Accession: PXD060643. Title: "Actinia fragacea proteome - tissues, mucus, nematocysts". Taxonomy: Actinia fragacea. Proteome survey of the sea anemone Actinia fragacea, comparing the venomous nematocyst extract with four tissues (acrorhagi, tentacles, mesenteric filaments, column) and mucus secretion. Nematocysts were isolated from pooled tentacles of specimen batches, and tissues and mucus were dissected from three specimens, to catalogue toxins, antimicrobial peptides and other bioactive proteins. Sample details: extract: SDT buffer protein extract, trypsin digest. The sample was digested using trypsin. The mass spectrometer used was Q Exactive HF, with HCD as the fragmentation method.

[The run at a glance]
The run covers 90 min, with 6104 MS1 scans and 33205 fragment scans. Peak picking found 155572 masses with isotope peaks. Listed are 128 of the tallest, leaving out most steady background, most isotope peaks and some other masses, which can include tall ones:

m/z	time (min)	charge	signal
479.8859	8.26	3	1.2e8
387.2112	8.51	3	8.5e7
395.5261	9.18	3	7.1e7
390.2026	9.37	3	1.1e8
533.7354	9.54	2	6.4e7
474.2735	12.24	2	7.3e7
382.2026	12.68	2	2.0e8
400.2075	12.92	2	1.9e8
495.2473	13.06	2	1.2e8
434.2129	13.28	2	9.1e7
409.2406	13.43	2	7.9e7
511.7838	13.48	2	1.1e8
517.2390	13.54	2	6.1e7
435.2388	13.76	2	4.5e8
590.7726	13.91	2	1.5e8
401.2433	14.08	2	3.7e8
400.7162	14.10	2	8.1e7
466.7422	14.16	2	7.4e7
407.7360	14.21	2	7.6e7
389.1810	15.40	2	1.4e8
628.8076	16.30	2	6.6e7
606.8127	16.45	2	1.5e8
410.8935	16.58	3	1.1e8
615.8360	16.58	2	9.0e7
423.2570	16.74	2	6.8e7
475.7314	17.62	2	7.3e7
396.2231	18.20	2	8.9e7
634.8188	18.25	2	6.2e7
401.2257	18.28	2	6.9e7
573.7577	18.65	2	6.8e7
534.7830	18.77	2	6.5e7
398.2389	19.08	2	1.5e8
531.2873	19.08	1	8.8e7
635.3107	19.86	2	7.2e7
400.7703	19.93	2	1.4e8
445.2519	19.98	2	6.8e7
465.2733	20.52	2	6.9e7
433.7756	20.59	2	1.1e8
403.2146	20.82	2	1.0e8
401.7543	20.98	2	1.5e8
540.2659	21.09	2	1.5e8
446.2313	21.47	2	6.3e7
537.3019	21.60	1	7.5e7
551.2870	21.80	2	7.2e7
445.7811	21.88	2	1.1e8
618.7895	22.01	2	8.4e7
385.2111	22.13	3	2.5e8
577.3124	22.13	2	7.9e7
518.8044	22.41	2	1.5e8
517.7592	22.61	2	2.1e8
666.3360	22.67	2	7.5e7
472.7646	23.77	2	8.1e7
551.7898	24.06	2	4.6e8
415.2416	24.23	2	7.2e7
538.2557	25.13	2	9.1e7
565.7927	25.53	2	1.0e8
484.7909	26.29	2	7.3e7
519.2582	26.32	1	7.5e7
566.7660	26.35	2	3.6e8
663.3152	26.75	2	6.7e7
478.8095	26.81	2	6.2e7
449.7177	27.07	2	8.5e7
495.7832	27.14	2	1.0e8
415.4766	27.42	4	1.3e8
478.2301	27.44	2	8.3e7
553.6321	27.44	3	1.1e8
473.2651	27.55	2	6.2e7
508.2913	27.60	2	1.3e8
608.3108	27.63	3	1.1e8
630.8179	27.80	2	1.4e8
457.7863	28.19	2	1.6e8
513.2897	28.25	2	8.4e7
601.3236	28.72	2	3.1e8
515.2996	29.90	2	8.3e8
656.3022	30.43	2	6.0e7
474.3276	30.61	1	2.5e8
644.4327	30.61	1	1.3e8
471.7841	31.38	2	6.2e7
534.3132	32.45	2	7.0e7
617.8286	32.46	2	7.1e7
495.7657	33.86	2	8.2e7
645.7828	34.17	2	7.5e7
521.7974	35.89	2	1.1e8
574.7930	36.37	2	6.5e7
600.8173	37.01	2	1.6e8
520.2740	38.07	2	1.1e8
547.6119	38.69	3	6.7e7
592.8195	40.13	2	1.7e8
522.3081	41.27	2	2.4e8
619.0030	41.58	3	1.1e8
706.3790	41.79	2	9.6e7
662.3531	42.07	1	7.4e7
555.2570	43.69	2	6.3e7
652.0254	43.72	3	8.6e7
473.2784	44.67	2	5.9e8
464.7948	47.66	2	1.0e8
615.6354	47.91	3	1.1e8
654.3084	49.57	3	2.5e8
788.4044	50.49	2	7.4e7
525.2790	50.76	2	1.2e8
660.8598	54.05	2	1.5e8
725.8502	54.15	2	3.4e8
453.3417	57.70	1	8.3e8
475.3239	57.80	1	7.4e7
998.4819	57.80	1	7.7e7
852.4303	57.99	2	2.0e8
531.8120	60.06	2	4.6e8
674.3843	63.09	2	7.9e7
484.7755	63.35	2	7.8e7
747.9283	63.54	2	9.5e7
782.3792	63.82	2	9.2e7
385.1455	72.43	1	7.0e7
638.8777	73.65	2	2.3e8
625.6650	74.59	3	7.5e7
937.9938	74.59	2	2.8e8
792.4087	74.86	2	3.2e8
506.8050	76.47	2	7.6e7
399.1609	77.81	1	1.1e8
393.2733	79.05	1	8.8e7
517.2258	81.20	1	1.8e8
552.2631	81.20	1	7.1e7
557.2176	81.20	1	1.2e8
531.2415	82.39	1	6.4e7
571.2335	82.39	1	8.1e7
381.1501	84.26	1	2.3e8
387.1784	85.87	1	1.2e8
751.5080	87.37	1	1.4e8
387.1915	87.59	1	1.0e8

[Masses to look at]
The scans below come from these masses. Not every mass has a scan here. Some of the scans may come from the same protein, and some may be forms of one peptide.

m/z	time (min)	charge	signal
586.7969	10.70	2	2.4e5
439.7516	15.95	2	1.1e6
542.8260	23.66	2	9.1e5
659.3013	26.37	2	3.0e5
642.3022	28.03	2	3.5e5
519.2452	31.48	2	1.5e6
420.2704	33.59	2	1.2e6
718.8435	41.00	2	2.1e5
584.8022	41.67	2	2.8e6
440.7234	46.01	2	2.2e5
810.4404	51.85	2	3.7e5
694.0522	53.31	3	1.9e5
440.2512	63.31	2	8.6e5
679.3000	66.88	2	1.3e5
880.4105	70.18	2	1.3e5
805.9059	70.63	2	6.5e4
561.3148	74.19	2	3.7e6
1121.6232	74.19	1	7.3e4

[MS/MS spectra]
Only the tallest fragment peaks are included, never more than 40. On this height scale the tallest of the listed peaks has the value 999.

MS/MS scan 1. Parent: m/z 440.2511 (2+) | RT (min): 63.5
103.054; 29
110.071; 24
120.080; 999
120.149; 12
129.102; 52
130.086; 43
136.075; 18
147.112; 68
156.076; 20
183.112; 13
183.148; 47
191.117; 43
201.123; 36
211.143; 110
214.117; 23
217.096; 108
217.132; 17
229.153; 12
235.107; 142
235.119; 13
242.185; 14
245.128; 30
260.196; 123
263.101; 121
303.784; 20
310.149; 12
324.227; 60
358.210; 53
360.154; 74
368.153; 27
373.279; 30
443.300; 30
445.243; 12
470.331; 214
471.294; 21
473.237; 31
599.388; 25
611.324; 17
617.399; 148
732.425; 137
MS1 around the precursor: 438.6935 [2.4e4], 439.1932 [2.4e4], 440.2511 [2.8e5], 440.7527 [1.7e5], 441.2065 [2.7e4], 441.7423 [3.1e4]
Explained peaks: 147.112 [y1 +K]; 260.196 [y2 +L]; 373.279 [y3 +L]; 470.331 [y4 +P]; 617.399 [y5 +F]; 732.425 [y6 +D]; 263.101 [b2 +FD]; 129.102 [y1-H2O]; 130.086 [y1-NH3]; 242.185 [y2-H2O]; 235.107 [a2]; 183.148 [PL-CO internal]; 211.143 [PL internal]; 217.132 [FP-CO internal]; 245.128 [FP internal]; 324.227 [PLL internal]; 358.210 [FPL internal]; 360.154 [DFP internal]; 471.294 [FPLL internal]; 473.237 [DFPL internal]; 120.080 [imm F]
Match: FDFPLLK - 0.99

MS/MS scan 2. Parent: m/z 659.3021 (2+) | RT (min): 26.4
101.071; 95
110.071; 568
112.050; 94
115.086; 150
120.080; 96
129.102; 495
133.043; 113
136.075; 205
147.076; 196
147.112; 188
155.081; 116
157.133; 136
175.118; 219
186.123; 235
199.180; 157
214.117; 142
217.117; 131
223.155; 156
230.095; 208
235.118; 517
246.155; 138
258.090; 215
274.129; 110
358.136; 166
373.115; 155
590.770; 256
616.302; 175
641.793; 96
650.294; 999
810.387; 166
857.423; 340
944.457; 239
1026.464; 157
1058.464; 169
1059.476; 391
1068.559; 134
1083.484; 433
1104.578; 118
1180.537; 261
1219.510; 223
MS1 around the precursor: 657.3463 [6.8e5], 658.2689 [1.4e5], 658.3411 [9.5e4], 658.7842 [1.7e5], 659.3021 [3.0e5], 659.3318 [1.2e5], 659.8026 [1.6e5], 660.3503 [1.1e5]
Explained peaks: 175.118 [y1 +R]; 810.387 [y7]; 1026.464 [y9 +TD]; 1083.484 [y10 +G]; 1180.537 [y11 +P]; 590.770 [y11^2+]; 235.118 [b2 +HP]; 274.129 [b3-H2O]; 650.294 [prec-H2O^2+]; 155.081 [PG internal]; 110.071 [imm H]; 120.080 [imm F]; 133.043 [imm C(cam)]
Match: HPGTDFSC[+57.0215]LAGR - 0.90

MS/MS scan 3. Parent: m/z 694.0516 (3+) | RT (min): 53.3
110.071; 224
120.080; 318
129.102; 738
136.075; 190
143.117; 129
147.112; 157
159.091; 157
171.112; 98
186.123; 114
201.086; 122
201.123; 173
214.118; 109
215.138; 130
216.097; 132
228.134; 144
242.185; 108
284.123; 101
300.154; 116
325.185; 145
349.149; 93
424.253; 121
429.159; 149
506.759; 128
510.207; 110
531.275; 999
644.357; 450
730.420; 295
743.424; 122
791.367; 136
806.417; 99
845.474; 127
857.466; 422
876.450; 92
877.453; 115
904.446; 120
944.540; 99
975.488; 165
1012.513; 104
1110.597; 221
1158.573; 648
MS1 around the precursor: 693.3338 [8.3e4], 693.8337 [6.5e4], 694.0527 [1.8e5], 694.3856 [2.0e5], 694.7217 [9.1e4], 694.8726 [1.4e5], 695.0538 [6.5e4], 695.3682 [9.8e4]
Explained peaks: 147.112 [y1 +K]; 531.275 [y5]; 644.357 [y6 +I]; 743.424 [y7 +V]; 857.466 [y8 +N]; 242.185 [b2 +IK]; 1110.597 [b11]; 129.102 [y1-H2O]; 228.134 [GAV internal]; 284.123 [PDA internal]; 325.185 [PGAV internal]; 424.253 [NVIP internal]
Match: IKPGAVVIDC[+57.0215]GINVIPDATK - 0.90

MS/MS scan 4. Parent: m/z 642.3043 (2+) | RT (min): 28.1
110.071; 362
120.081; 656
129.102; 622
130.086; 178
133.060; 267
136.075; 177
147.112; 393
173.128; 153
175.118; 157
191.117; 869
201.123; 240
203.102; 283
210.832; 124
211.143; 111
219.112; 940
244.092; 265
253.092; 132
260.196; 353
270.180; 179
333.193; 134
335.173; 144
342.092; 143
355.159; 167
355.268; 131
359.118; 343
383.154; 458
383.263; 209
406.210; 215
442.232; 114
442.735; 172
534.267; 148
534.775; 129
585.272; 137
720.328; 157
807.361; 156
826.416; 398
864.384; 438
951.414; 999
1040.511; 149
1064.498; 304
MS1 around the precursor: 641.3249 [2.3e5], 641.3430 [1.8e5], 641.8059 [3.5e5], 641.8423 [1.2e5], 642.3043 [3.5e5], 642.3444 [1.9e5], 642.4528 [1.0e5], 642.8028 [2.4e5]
Explained peaks: 147.112 [y1 +K]; 335.173 [y3 +GM]; 406.210 [y4 +A]; 534.267 [y5 +Q]; 720.328 [y7 +GE]; 807.361 [y8 +S]; 864.384 [y9 +G]; 951.414 [y10 +S]; 1064.498 [y11 +L]; 219.112 [b2 +AF]; 129.102 [y1-H2O]; 130.086 [y1-NH3]; 191.117 [a2]; 173.128 [LS-CO internal]; 201.123 [LS internal]; 120.081 [imm F]
Match: AFLSGSGEQAGMK as its M+1 isotope - 0.90

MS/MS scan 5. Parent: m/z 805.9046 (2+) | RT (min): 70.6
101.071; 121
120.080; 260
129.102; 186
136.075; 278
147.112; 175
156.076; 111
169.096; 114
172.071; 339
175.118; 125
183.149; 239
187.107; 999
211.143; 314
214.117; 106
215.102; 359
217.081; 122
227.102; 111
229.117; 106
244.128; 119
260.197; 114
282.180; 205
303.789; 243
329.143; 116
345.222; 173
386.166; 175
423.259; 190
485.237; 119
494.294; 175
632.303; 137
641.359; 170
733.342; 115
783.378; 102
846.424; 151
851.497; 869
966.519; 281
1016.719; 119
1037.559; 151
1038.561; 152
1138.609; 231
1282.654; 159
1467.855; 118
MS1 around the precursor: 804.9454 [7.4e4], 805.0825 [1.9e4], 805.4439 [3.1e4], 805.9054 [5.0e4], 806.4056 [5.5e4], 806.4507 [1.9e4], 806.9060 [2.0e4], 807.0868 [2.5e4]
Explained peaks: 147.112 [y1 +K]; 260.197 [y2 +L]; 423.259 [y3 +Y]; 494.294 [y4 +A]; 641.359 [y5 +F]; 851.497 [y7 +PL]; 966.519 [y8 +D]; 1037.559 [y9 +A]; 1138.609 [y10 +T]; 1282.654 [y12 +GS]; 215.102 [b2 +DV]; 329.143 [b3 +N]; 386.166 [b4 +G]; 129.102 [y1-H2O]; 187.107 [a2]; 172.071 [NG internal]; 183.149 [PL-CO internal]; 211.143 [PL internal]; 214.117 [VN internal]; 120.080 [imm F]; 136.075 [imm Y]; 1038.561 [y9 isotope]
Match: DVNGSTADPLFAYLK - 0.99

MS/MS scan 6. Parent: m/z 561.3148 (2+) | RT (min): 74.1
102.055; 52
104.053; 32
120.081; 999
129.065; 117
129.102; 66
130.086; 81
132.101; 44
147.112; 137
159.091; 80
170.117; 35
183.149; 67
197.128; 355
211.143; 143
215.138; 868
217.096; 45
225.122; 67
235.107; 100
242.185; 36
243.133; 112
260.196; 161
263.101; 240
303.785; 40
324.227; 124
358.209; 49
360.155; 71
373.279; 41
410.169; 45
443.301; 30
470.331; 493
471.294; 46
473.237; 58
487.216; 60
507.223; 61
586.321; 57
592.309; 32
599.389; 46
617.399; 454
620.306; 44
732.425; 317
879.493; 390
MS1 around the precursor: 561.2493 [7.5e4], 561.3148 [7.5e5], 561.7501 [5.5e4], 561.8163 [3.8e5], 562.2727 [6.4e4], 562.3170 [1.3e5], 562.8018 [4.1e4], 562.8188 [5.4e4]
Against scan 1, the neutral mass is about 242.13 Da heavier. Recurring here: scan 1's y1, y2, y3, y4, y5 and y6.
Explained peaks: 147.112 [y1 +K]; 260.196 [y2 +L]; 373.279 [y3 +L]; 470.331 [y4 +P]; 617.399 [y5 +F]; 732.425 [y6 +D]; 879.493 [y7 +F]; 243.133 [b2 +EI]; 129.102 [y1-H2O]; 130.086 [y1-NH3]; 242.185 [y2-H2O]; 225.122 [b2-H2O]; 487.216 [b4-H2O]; 102.055 [a1]; 215.138 [a2]; 183.149 [PL-CO internal]; 211.143 [PL internal]; 235.107 [FD-CO internal]; 263.101 [FD internal]; 324.227 [PLL internal]; 358.209 [FPL internal]; 360.155 [DFP internal]; 410.169 [FDF internal]; 471.294 [FPLL internal]; 473.237 [DFPL internal]; 507.223 [FDFP internal]; 120.081 [imm F]
Match: EIFDFPLLK - 0.99

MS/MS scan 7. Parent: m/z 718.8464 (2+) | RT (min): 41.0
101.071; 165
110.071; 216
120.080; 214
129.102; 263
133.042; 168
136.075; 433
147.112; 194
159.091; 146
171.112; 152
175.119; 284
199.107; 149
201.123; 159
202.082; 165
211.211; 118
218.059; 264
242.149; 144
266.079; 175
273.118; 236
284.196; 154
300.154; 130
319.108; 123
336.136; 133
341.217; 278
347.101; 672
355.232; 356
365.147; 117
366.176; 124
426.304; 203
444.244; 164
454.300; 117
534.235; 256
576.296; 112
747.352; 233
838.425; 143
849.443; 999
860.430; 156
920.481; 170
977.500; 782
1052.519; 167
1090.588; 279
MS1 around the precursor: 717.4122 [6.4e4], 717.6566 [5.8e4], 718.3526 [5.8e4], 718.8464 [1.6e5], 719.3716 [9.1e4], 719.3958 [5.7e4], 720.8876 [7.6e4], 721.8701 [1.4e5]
Explained peaks: 175.119 [y1 +R]; 849.443 [y7]; 920.481 [y8 +A]; 977.500 [y9 +G]; 1090.588 [y10 +L]; 218.059 [b2 +C[+57.0215]G]; 347.101 [b3 +E]; 133.042 [a1]; 319.108 [a3]; 171.112 [LG internal]; 242.149 [LGA internal]; 300.154 [GEL internal]; 136.075 [imm Y]
Match: C[+57.0215]GELGAPESYVVR - 0.99

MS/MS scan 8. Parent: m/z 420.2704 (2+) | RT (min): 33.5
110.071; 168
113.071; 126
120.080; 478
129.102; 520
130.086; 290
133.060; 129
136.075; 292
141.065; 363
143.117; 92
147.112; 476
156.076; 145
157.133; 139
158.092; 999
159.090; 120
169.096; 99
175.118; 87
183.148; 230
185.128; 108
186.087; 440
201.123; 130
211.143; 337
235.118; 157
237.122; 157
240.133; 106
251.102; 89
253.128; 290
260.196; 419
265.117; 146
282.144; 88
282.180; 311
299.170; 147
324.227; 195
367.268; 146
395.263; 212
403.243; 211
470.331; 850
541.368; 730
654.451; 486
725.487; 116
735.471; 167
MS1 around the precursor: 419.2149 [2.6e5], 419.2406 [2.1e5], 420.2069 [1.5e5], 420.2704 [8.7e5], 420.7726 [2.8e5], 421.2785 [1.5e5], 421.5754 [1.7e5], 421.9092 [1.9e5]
Explained peaks: 147.112 [y1 +K]; 260.196 [y2 +I]; 470.331 [y4 +PI]; 541.368 [y5 +A]; 654.451 [y6 +L]; 725.487 [y7 +A]; 186.087 [b2 +NA]; 299.170 [b3 +L]; 129.102 [y1-H2O]; 130.086 [y1-NH3]; 282.144 [b3-NH3]; 158.092 [a2]; 157.133 [AL-CO internal]; 169.096 [AP internal]; 183.148 [PI-CO internal]; 185.128 [AL internal]; 211.143 [PI internal]; 282.180 [LAP internal]; 324.227 [PII internal]; 395.263 [LAPI internal]
Match: NALAPIIK - 0.99

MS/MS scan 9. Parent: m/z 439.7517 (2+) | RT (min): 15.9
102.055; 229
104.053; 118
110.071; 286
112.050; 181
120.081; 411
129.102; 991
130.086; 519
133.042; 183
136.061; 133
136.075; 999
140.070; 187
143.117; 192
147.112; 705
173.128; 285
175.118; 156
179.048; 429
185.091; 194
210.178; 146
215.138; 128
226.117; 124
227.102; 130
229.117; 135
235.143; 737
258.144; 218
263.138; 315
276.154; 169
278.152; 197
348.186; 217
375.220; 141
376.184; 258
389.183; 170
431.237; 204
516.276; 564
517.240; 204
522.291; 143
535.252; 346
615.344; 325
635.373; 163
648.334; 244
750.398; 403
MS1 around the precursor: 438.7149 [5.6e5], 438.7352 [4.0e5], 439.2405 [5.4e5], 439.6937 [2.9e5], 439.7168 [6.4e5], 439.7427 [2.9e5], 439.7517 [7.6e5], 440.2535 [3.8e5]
Explained peaks: 147.112 [y1 +K]; 375.220 [y3 +DL]; 522.291 [y4 +F]; 635.373 [y5 +I]; 750.398 [y6 +D]; 129.102 [y1-H2O]; 130.086 [y1-NH3]; 226.117 [b2-H2O]; 227.102 [b2-NH3]; 431.237 [prec-NH3^2+]; 376.184 [DIF internal]; 120.081 [imm F]
Match: KDIFDLK - 0.99

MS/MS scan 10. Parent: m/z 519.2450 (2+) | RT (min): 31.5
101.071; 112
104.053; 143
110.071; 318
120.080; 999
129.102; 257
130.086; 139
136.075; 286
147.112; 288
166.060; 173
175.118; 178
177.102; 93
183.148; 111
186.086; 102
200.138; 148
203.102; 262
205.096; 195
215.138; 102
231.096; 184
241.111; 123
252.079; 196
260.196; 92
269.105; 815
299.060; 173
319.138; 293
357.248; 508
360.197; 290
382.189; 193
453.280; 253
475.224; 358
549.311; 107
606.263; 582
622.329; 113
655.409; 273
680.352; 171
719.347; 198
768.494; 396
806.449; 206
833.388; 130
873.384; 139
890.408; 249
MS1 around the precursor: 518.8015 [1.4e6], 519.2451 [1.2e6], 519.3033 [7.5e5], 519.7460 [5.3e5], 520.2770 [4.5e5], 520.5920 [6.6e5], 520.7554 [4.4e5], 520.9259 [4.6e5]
Explained peaks: 175.118 [y1 +R]; 360.197 [y3 +AN]; 475.224 [y4 +D]; 606.263 [y5 +M]; 719.347 [y6 +L]; 833.388 [y7 +N]; 890.408 [y8 +G]; 205.096 [b2 +FG]; 319.138 [b3 +N]; 873.384 [y8-NH3]; 177.102 [a2]; 104.053 [imm M]; 120.080 [imm F]
Match: FGNLMDANR - 0.99

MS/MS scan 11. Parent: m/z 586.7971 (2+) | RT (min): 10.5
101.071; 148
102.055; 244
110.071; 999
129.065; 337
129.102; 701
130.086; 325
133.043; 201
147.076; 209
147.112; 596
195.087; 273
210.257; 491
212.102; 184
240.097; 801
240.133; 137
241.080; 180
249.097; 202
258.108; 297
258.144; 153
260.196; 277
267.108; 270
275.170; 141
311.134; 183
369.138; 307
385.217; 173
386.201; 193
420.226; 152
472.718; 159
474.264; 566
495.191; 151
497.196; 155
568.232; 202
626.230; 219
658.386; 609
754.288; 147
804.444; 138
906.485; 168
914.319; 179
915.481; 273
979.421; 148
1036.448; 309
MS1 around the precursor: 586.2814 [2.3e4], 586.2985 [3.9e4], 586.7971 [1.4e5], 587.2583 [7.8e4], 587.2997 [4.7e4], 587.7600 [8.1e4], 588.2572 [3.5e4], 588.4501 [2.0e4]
Explained peaks: 147.112 [y1 +K]; 275.170 [y2 +Q]; 474.264 [y4 +AQ]; 658.386 [y6 +AL]; 915.481 [y8 +EQ]; 258.108 [b2 +EQ]; 129.102 [y1-H2O]; 130.086 [y1-NH3]; 258.144 [y2-NH3]; 385.217 [y3-H2O]; 386.201 [y3-NH3]; 240.097 [b2-H2O]; 241.080 [b2-NH3]; 369.138 [b3-H2O]; 497.196 [b4-H2O]; 568.232 [b5-H2O]; 102.055 [a1]; 101.071 [imm Q]
Match: EQEQALAQQK - 0.95

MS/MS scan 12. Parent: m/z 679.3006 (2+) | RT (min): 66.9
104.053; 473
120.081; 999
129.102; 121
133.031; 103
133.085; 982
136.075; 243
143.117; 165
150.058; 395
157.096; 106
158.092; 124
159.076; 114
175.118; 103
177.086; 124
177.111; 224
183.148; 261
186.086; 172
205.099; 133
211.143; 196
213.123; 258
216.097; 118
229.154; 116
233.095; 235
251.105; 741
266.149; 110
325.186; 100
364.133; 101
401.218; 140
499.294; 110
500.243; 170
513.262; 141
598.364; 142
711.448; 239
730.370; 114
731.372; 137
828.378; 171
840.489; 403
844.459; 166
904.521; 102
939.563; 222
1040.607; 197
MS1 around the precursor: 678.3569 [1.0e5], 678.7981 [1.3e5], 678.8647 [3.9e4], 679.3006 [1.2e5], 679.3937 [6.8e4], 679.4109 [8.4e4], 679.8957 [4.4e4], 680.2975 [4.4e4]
Explained peaks: none
Match: no reliable match

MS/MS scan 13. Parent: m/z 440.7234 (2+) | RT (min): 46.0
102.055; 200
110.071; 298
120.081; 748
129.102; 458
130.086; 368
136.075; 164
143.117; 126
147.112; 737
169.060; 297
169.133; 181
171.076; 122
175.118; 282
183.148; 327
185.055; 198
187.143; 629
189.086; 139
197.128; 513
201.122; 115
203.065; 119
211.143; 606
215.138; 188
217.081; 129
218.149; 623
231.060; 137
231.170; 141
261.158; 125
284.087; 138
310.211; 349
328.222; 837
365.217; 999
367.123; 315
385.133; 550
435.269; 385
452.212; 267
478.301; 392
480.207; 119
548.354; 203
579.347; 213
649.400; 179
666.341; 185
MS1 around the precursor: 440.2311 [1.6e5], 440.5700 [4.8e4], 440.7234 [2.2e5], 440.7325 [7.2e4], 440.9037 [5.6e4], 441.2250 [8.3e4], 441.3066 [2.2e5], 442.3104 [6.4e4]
Explained peaks: 147.112 [y1 +K]; 218.149 [y2 +A]; 365.217 [y3 +F]; 478.301 [y4 +I]; 579.347 [y5 +T]; 129.102 [y1-H2O]; 130.086 [y1-NH3]; 201.122 [y2-NH3]; 169.060 [b2-H2O]; 284.087 [b3-H2O]; 385.133 [b4-H2O]; 102.055 [a1]; 187.143 [TI-CO internal]; 189.086 [DT-CO internal]; 197.128 [TI-H2O internal]; 215.138 [TI internal]; 217.081 [DT internal]; 261.158 [IF internal]; 120.081 [imm F]
Match: EGDTIFAK - 0.99

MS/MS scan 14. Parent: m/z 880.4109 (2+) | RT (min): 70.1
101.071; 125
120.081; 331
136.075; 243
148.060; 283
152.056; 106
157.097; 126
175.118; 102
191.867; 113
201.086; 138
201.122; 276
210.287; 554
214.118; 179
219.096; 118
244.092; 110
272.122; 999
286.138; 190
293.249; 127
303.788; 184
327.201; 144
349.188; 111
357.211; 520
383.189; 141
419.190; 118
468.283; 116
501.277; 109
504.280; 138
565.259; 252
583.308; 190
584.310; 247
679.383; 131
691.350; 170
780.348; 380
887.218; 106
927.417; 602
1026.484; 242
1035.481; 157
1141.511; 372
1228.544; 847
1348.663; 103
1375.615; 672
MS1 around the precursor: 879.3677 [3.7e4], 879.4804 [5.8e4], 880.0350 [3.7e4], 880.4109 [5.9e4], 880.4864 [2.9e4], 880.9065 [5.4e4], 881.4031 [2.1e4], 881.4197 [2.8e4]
Explained peaks: 349.188 [y3 +MAK]; 565.259 [y5 +SE]; 780.348 [y7 +SQ]; 927.417 [y8 +F]; 1026.484 [y9 +V]; 1141.511 [y10 +D]; 1228.544 [y11 +S]; 1375.615 [y12 +F]; 157.097 [b2 +VG]; 272.122 [b3 +D]; 201.122 [y2-NH3]; 286.138 [GDI internal]; 101.071 [imm Q]; 120.081 [imm F]
Match: VGDIFSDVFSQSEMAK - 0.99

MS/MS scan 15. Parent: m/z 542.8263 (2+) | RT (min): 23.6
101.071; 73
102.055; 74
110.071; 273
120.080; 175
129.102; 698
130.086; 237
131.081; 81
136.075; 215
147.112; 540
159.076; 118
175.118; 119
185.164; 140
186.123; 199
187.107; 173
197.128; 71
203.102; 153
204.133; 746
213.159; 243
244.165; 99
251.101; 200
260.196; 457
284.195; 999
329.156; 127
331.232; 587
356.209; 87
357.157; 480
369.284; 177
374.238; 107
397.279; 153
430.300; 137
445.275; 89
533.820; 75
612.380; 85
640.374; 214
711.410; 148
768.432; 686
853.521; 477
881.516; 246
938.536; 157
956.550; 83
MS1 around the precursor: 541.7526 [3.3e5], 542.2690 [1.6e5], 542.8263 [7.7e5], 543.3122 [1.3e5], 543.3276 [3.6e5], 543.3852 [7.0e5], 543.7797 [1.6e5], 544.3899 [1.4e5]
Explained peaks: 147.112 [y1 +K]; 204.133 [y2 +G]; 374.238 [y4 +GI]; 445.275 [y5 +A]; 329.156 [b3 +RGD]; 640.374 [b6 +IVV]; 711.410 [b7 +A]; 356.209 [b7^2+]; 768.432 [b8 +G]; 881.516 [b9 +I]; 938.536 [b10 +G]; 129.102 [y1-H2O]; 130.086 [y1-NH3]; 186.123 [y2-H2O]; 187.107 [y2-NH3]; 612.380 [a6]; 853.521 [a9]; 533.820 [prec-H2O^2+]; 185.164 [IV-CO internal]; 213.159 [IV internal]
Match: RGDIVVAGIGK - 0.99

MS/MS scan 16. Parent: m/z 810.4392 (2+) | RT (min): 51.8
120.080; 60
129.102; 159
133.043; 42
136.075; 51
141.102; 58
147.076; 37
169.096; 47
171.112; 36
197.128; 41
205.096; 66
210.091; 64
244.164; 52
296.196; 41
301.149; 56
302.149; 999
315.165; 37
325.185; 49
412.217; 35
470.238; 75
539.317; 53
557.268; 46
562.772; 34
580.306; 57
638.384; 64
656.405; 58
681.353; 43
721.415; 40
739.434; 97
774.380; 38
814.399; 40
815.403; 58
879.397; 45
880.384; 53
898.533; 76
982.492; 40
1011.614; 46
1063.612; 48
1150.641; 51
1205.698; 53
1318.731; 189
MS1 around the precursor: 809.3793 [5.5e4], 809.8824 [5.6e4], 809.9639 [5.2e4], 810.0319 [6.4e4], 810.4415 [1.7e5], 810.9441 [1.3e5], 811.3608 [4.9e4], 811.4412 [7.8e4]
Explained peaks: 205.096 [y1 +W]; 302.149 [y2 +P]; 470.238 [y4 +PA]; 557.268 [y5 +S]; 982.492 [y9]; 539.317 [b5]; 638.384 [b6 +V]; 739.434 [b7 +T]; 1063.612 [b10 +PVQ]; 1150.641 [b11 +S]; 1318.731 [b13 +PA]; 325.185 [b3-H2O]; 721.415 [b7-H2O]; 141.102 [PA-CO internal]; 169.096 [PA internal]; 197.128 [PV internal]; 296.196 [PVV internal]; 315.165 [VQS internal]; 412.217 [PVQS internal]; 580.306 [PVQSPA internal]
Match: VDKPVVTPVQSPAPW - 0.99

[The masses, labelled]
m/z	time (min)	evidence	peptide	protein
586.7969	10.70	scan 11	EQEQALAQQK	Intraflagellar transport protein 81 homolog (A0A6P8GWX2)
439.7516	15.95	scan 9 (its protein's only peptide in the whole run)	KDIFDLK	Uncharacterized protein LOC116307818 (A0A6P8JB94) (rests on one peptide)
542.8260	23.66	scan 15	RGDIVVAGIGK	C-1-tetrahydrofolate synthase, cytoplasmic (A0A6P8HH08)
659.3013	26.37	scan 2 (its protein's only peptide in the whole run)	HPGTDFSC[+57.0215]LAGR	Collagen triple helix repeat-containing protein 1-like (A0A6P8H5V9) (rests on one peptide)
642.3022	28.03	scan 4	AFLSGSGEQAGMK as its M+1 isotope	phosphoglucomutase (alpha-D-glucose-1,6-bisphosphate-dependent) (A0A6P8J8R7)
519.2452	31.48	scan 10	FGNLMDANR	phosphoglucomutase (alpha-D-glucose-1,6-bisphosphate-dependent) (A0A6P8J8R7)
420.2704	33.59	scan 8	NALAPIIK	Intraflagellar transport protein 81 homolog (A0A6P8GWX2)
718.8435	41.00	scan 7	C[+57.0215]GELGAPESYVVR	phosphoglucomutase (alpha-D-glucose-1,6-bisphosphate-dependent) (A0A6P8J8R7)
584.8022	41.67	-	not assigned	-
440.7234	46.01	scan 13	EGDTIFAK	Histidine triad nucleotide-binding protein 1-like (A0A6P8IH83)
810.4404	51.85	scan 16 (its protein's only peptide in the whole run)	VDKPVVTPVQSPAPW	La-related protein 4B-like isoform X1 (A0A6P8IPR5) (rests on one peptide)
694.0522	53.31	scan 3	IKPGAVVIDC[+57.0215]GINVIPDATK	C-1-tetrahydrofolate synthase, cytoplasmic (A0A6P8HH08)
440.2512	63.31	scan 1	FDFPLLK	phosphoglucomutase (alpha-D-glucose-1,6-bisphosphate-dependent) (A0A6P8J8R7)
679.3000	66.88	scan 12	not assigned	-
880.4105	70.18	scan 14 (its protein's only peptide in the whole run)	VGDIFSDVFSQSEMAK	Mitochondrial import inner membrane translocase subunit TIM44 (A0A6P8I7J6) (rests on one peptide)
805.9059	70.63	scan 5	DVNGSTADPLFAYLK	Glutathione peroxidase (A0A6P8HZM0)
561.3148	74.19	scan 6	EIFDFPLLK	phosphoglucomutase (alpha-D-glucose-1,6-bisphosphate-dependent) (A0A6P8J8R7)
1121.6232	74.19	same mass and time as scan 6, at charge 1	EIFDFPLLK	phosphoglucomutase (alpha-D-glucose-1,6-bisphosphate-dependent) (A0A6P8J8R7)

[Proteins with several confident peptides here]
- Scans 1, 4, 6, 7 and 10: 5 peptides of phosphoglucomutase (alpha-D-glucose-1,6-bisphosphate-dependent) (LOC116307973, A0A6P8J8R7, Actinia tenebrosa). These scans cover residues 198-219, 238-250 and 362-370 of its 566 residues.
- Scans 3 and 15: 2 peptides of C-1-tetrahydrofolate synthase, cytoplasmic (LOC116289095, A0A6P8HH08, Actinia tenebrosa). These scans cover residues 209-219 and 228-247 of its 936 residues.
- Scans 8 and 11: 2 peptides of Intraflagellar transport protein 81 homolog (LOC116286380, A0A6P8GWX2, Actinia tenebrosa). These scans cover residues 217-226 and 502-509 of its 679 residues.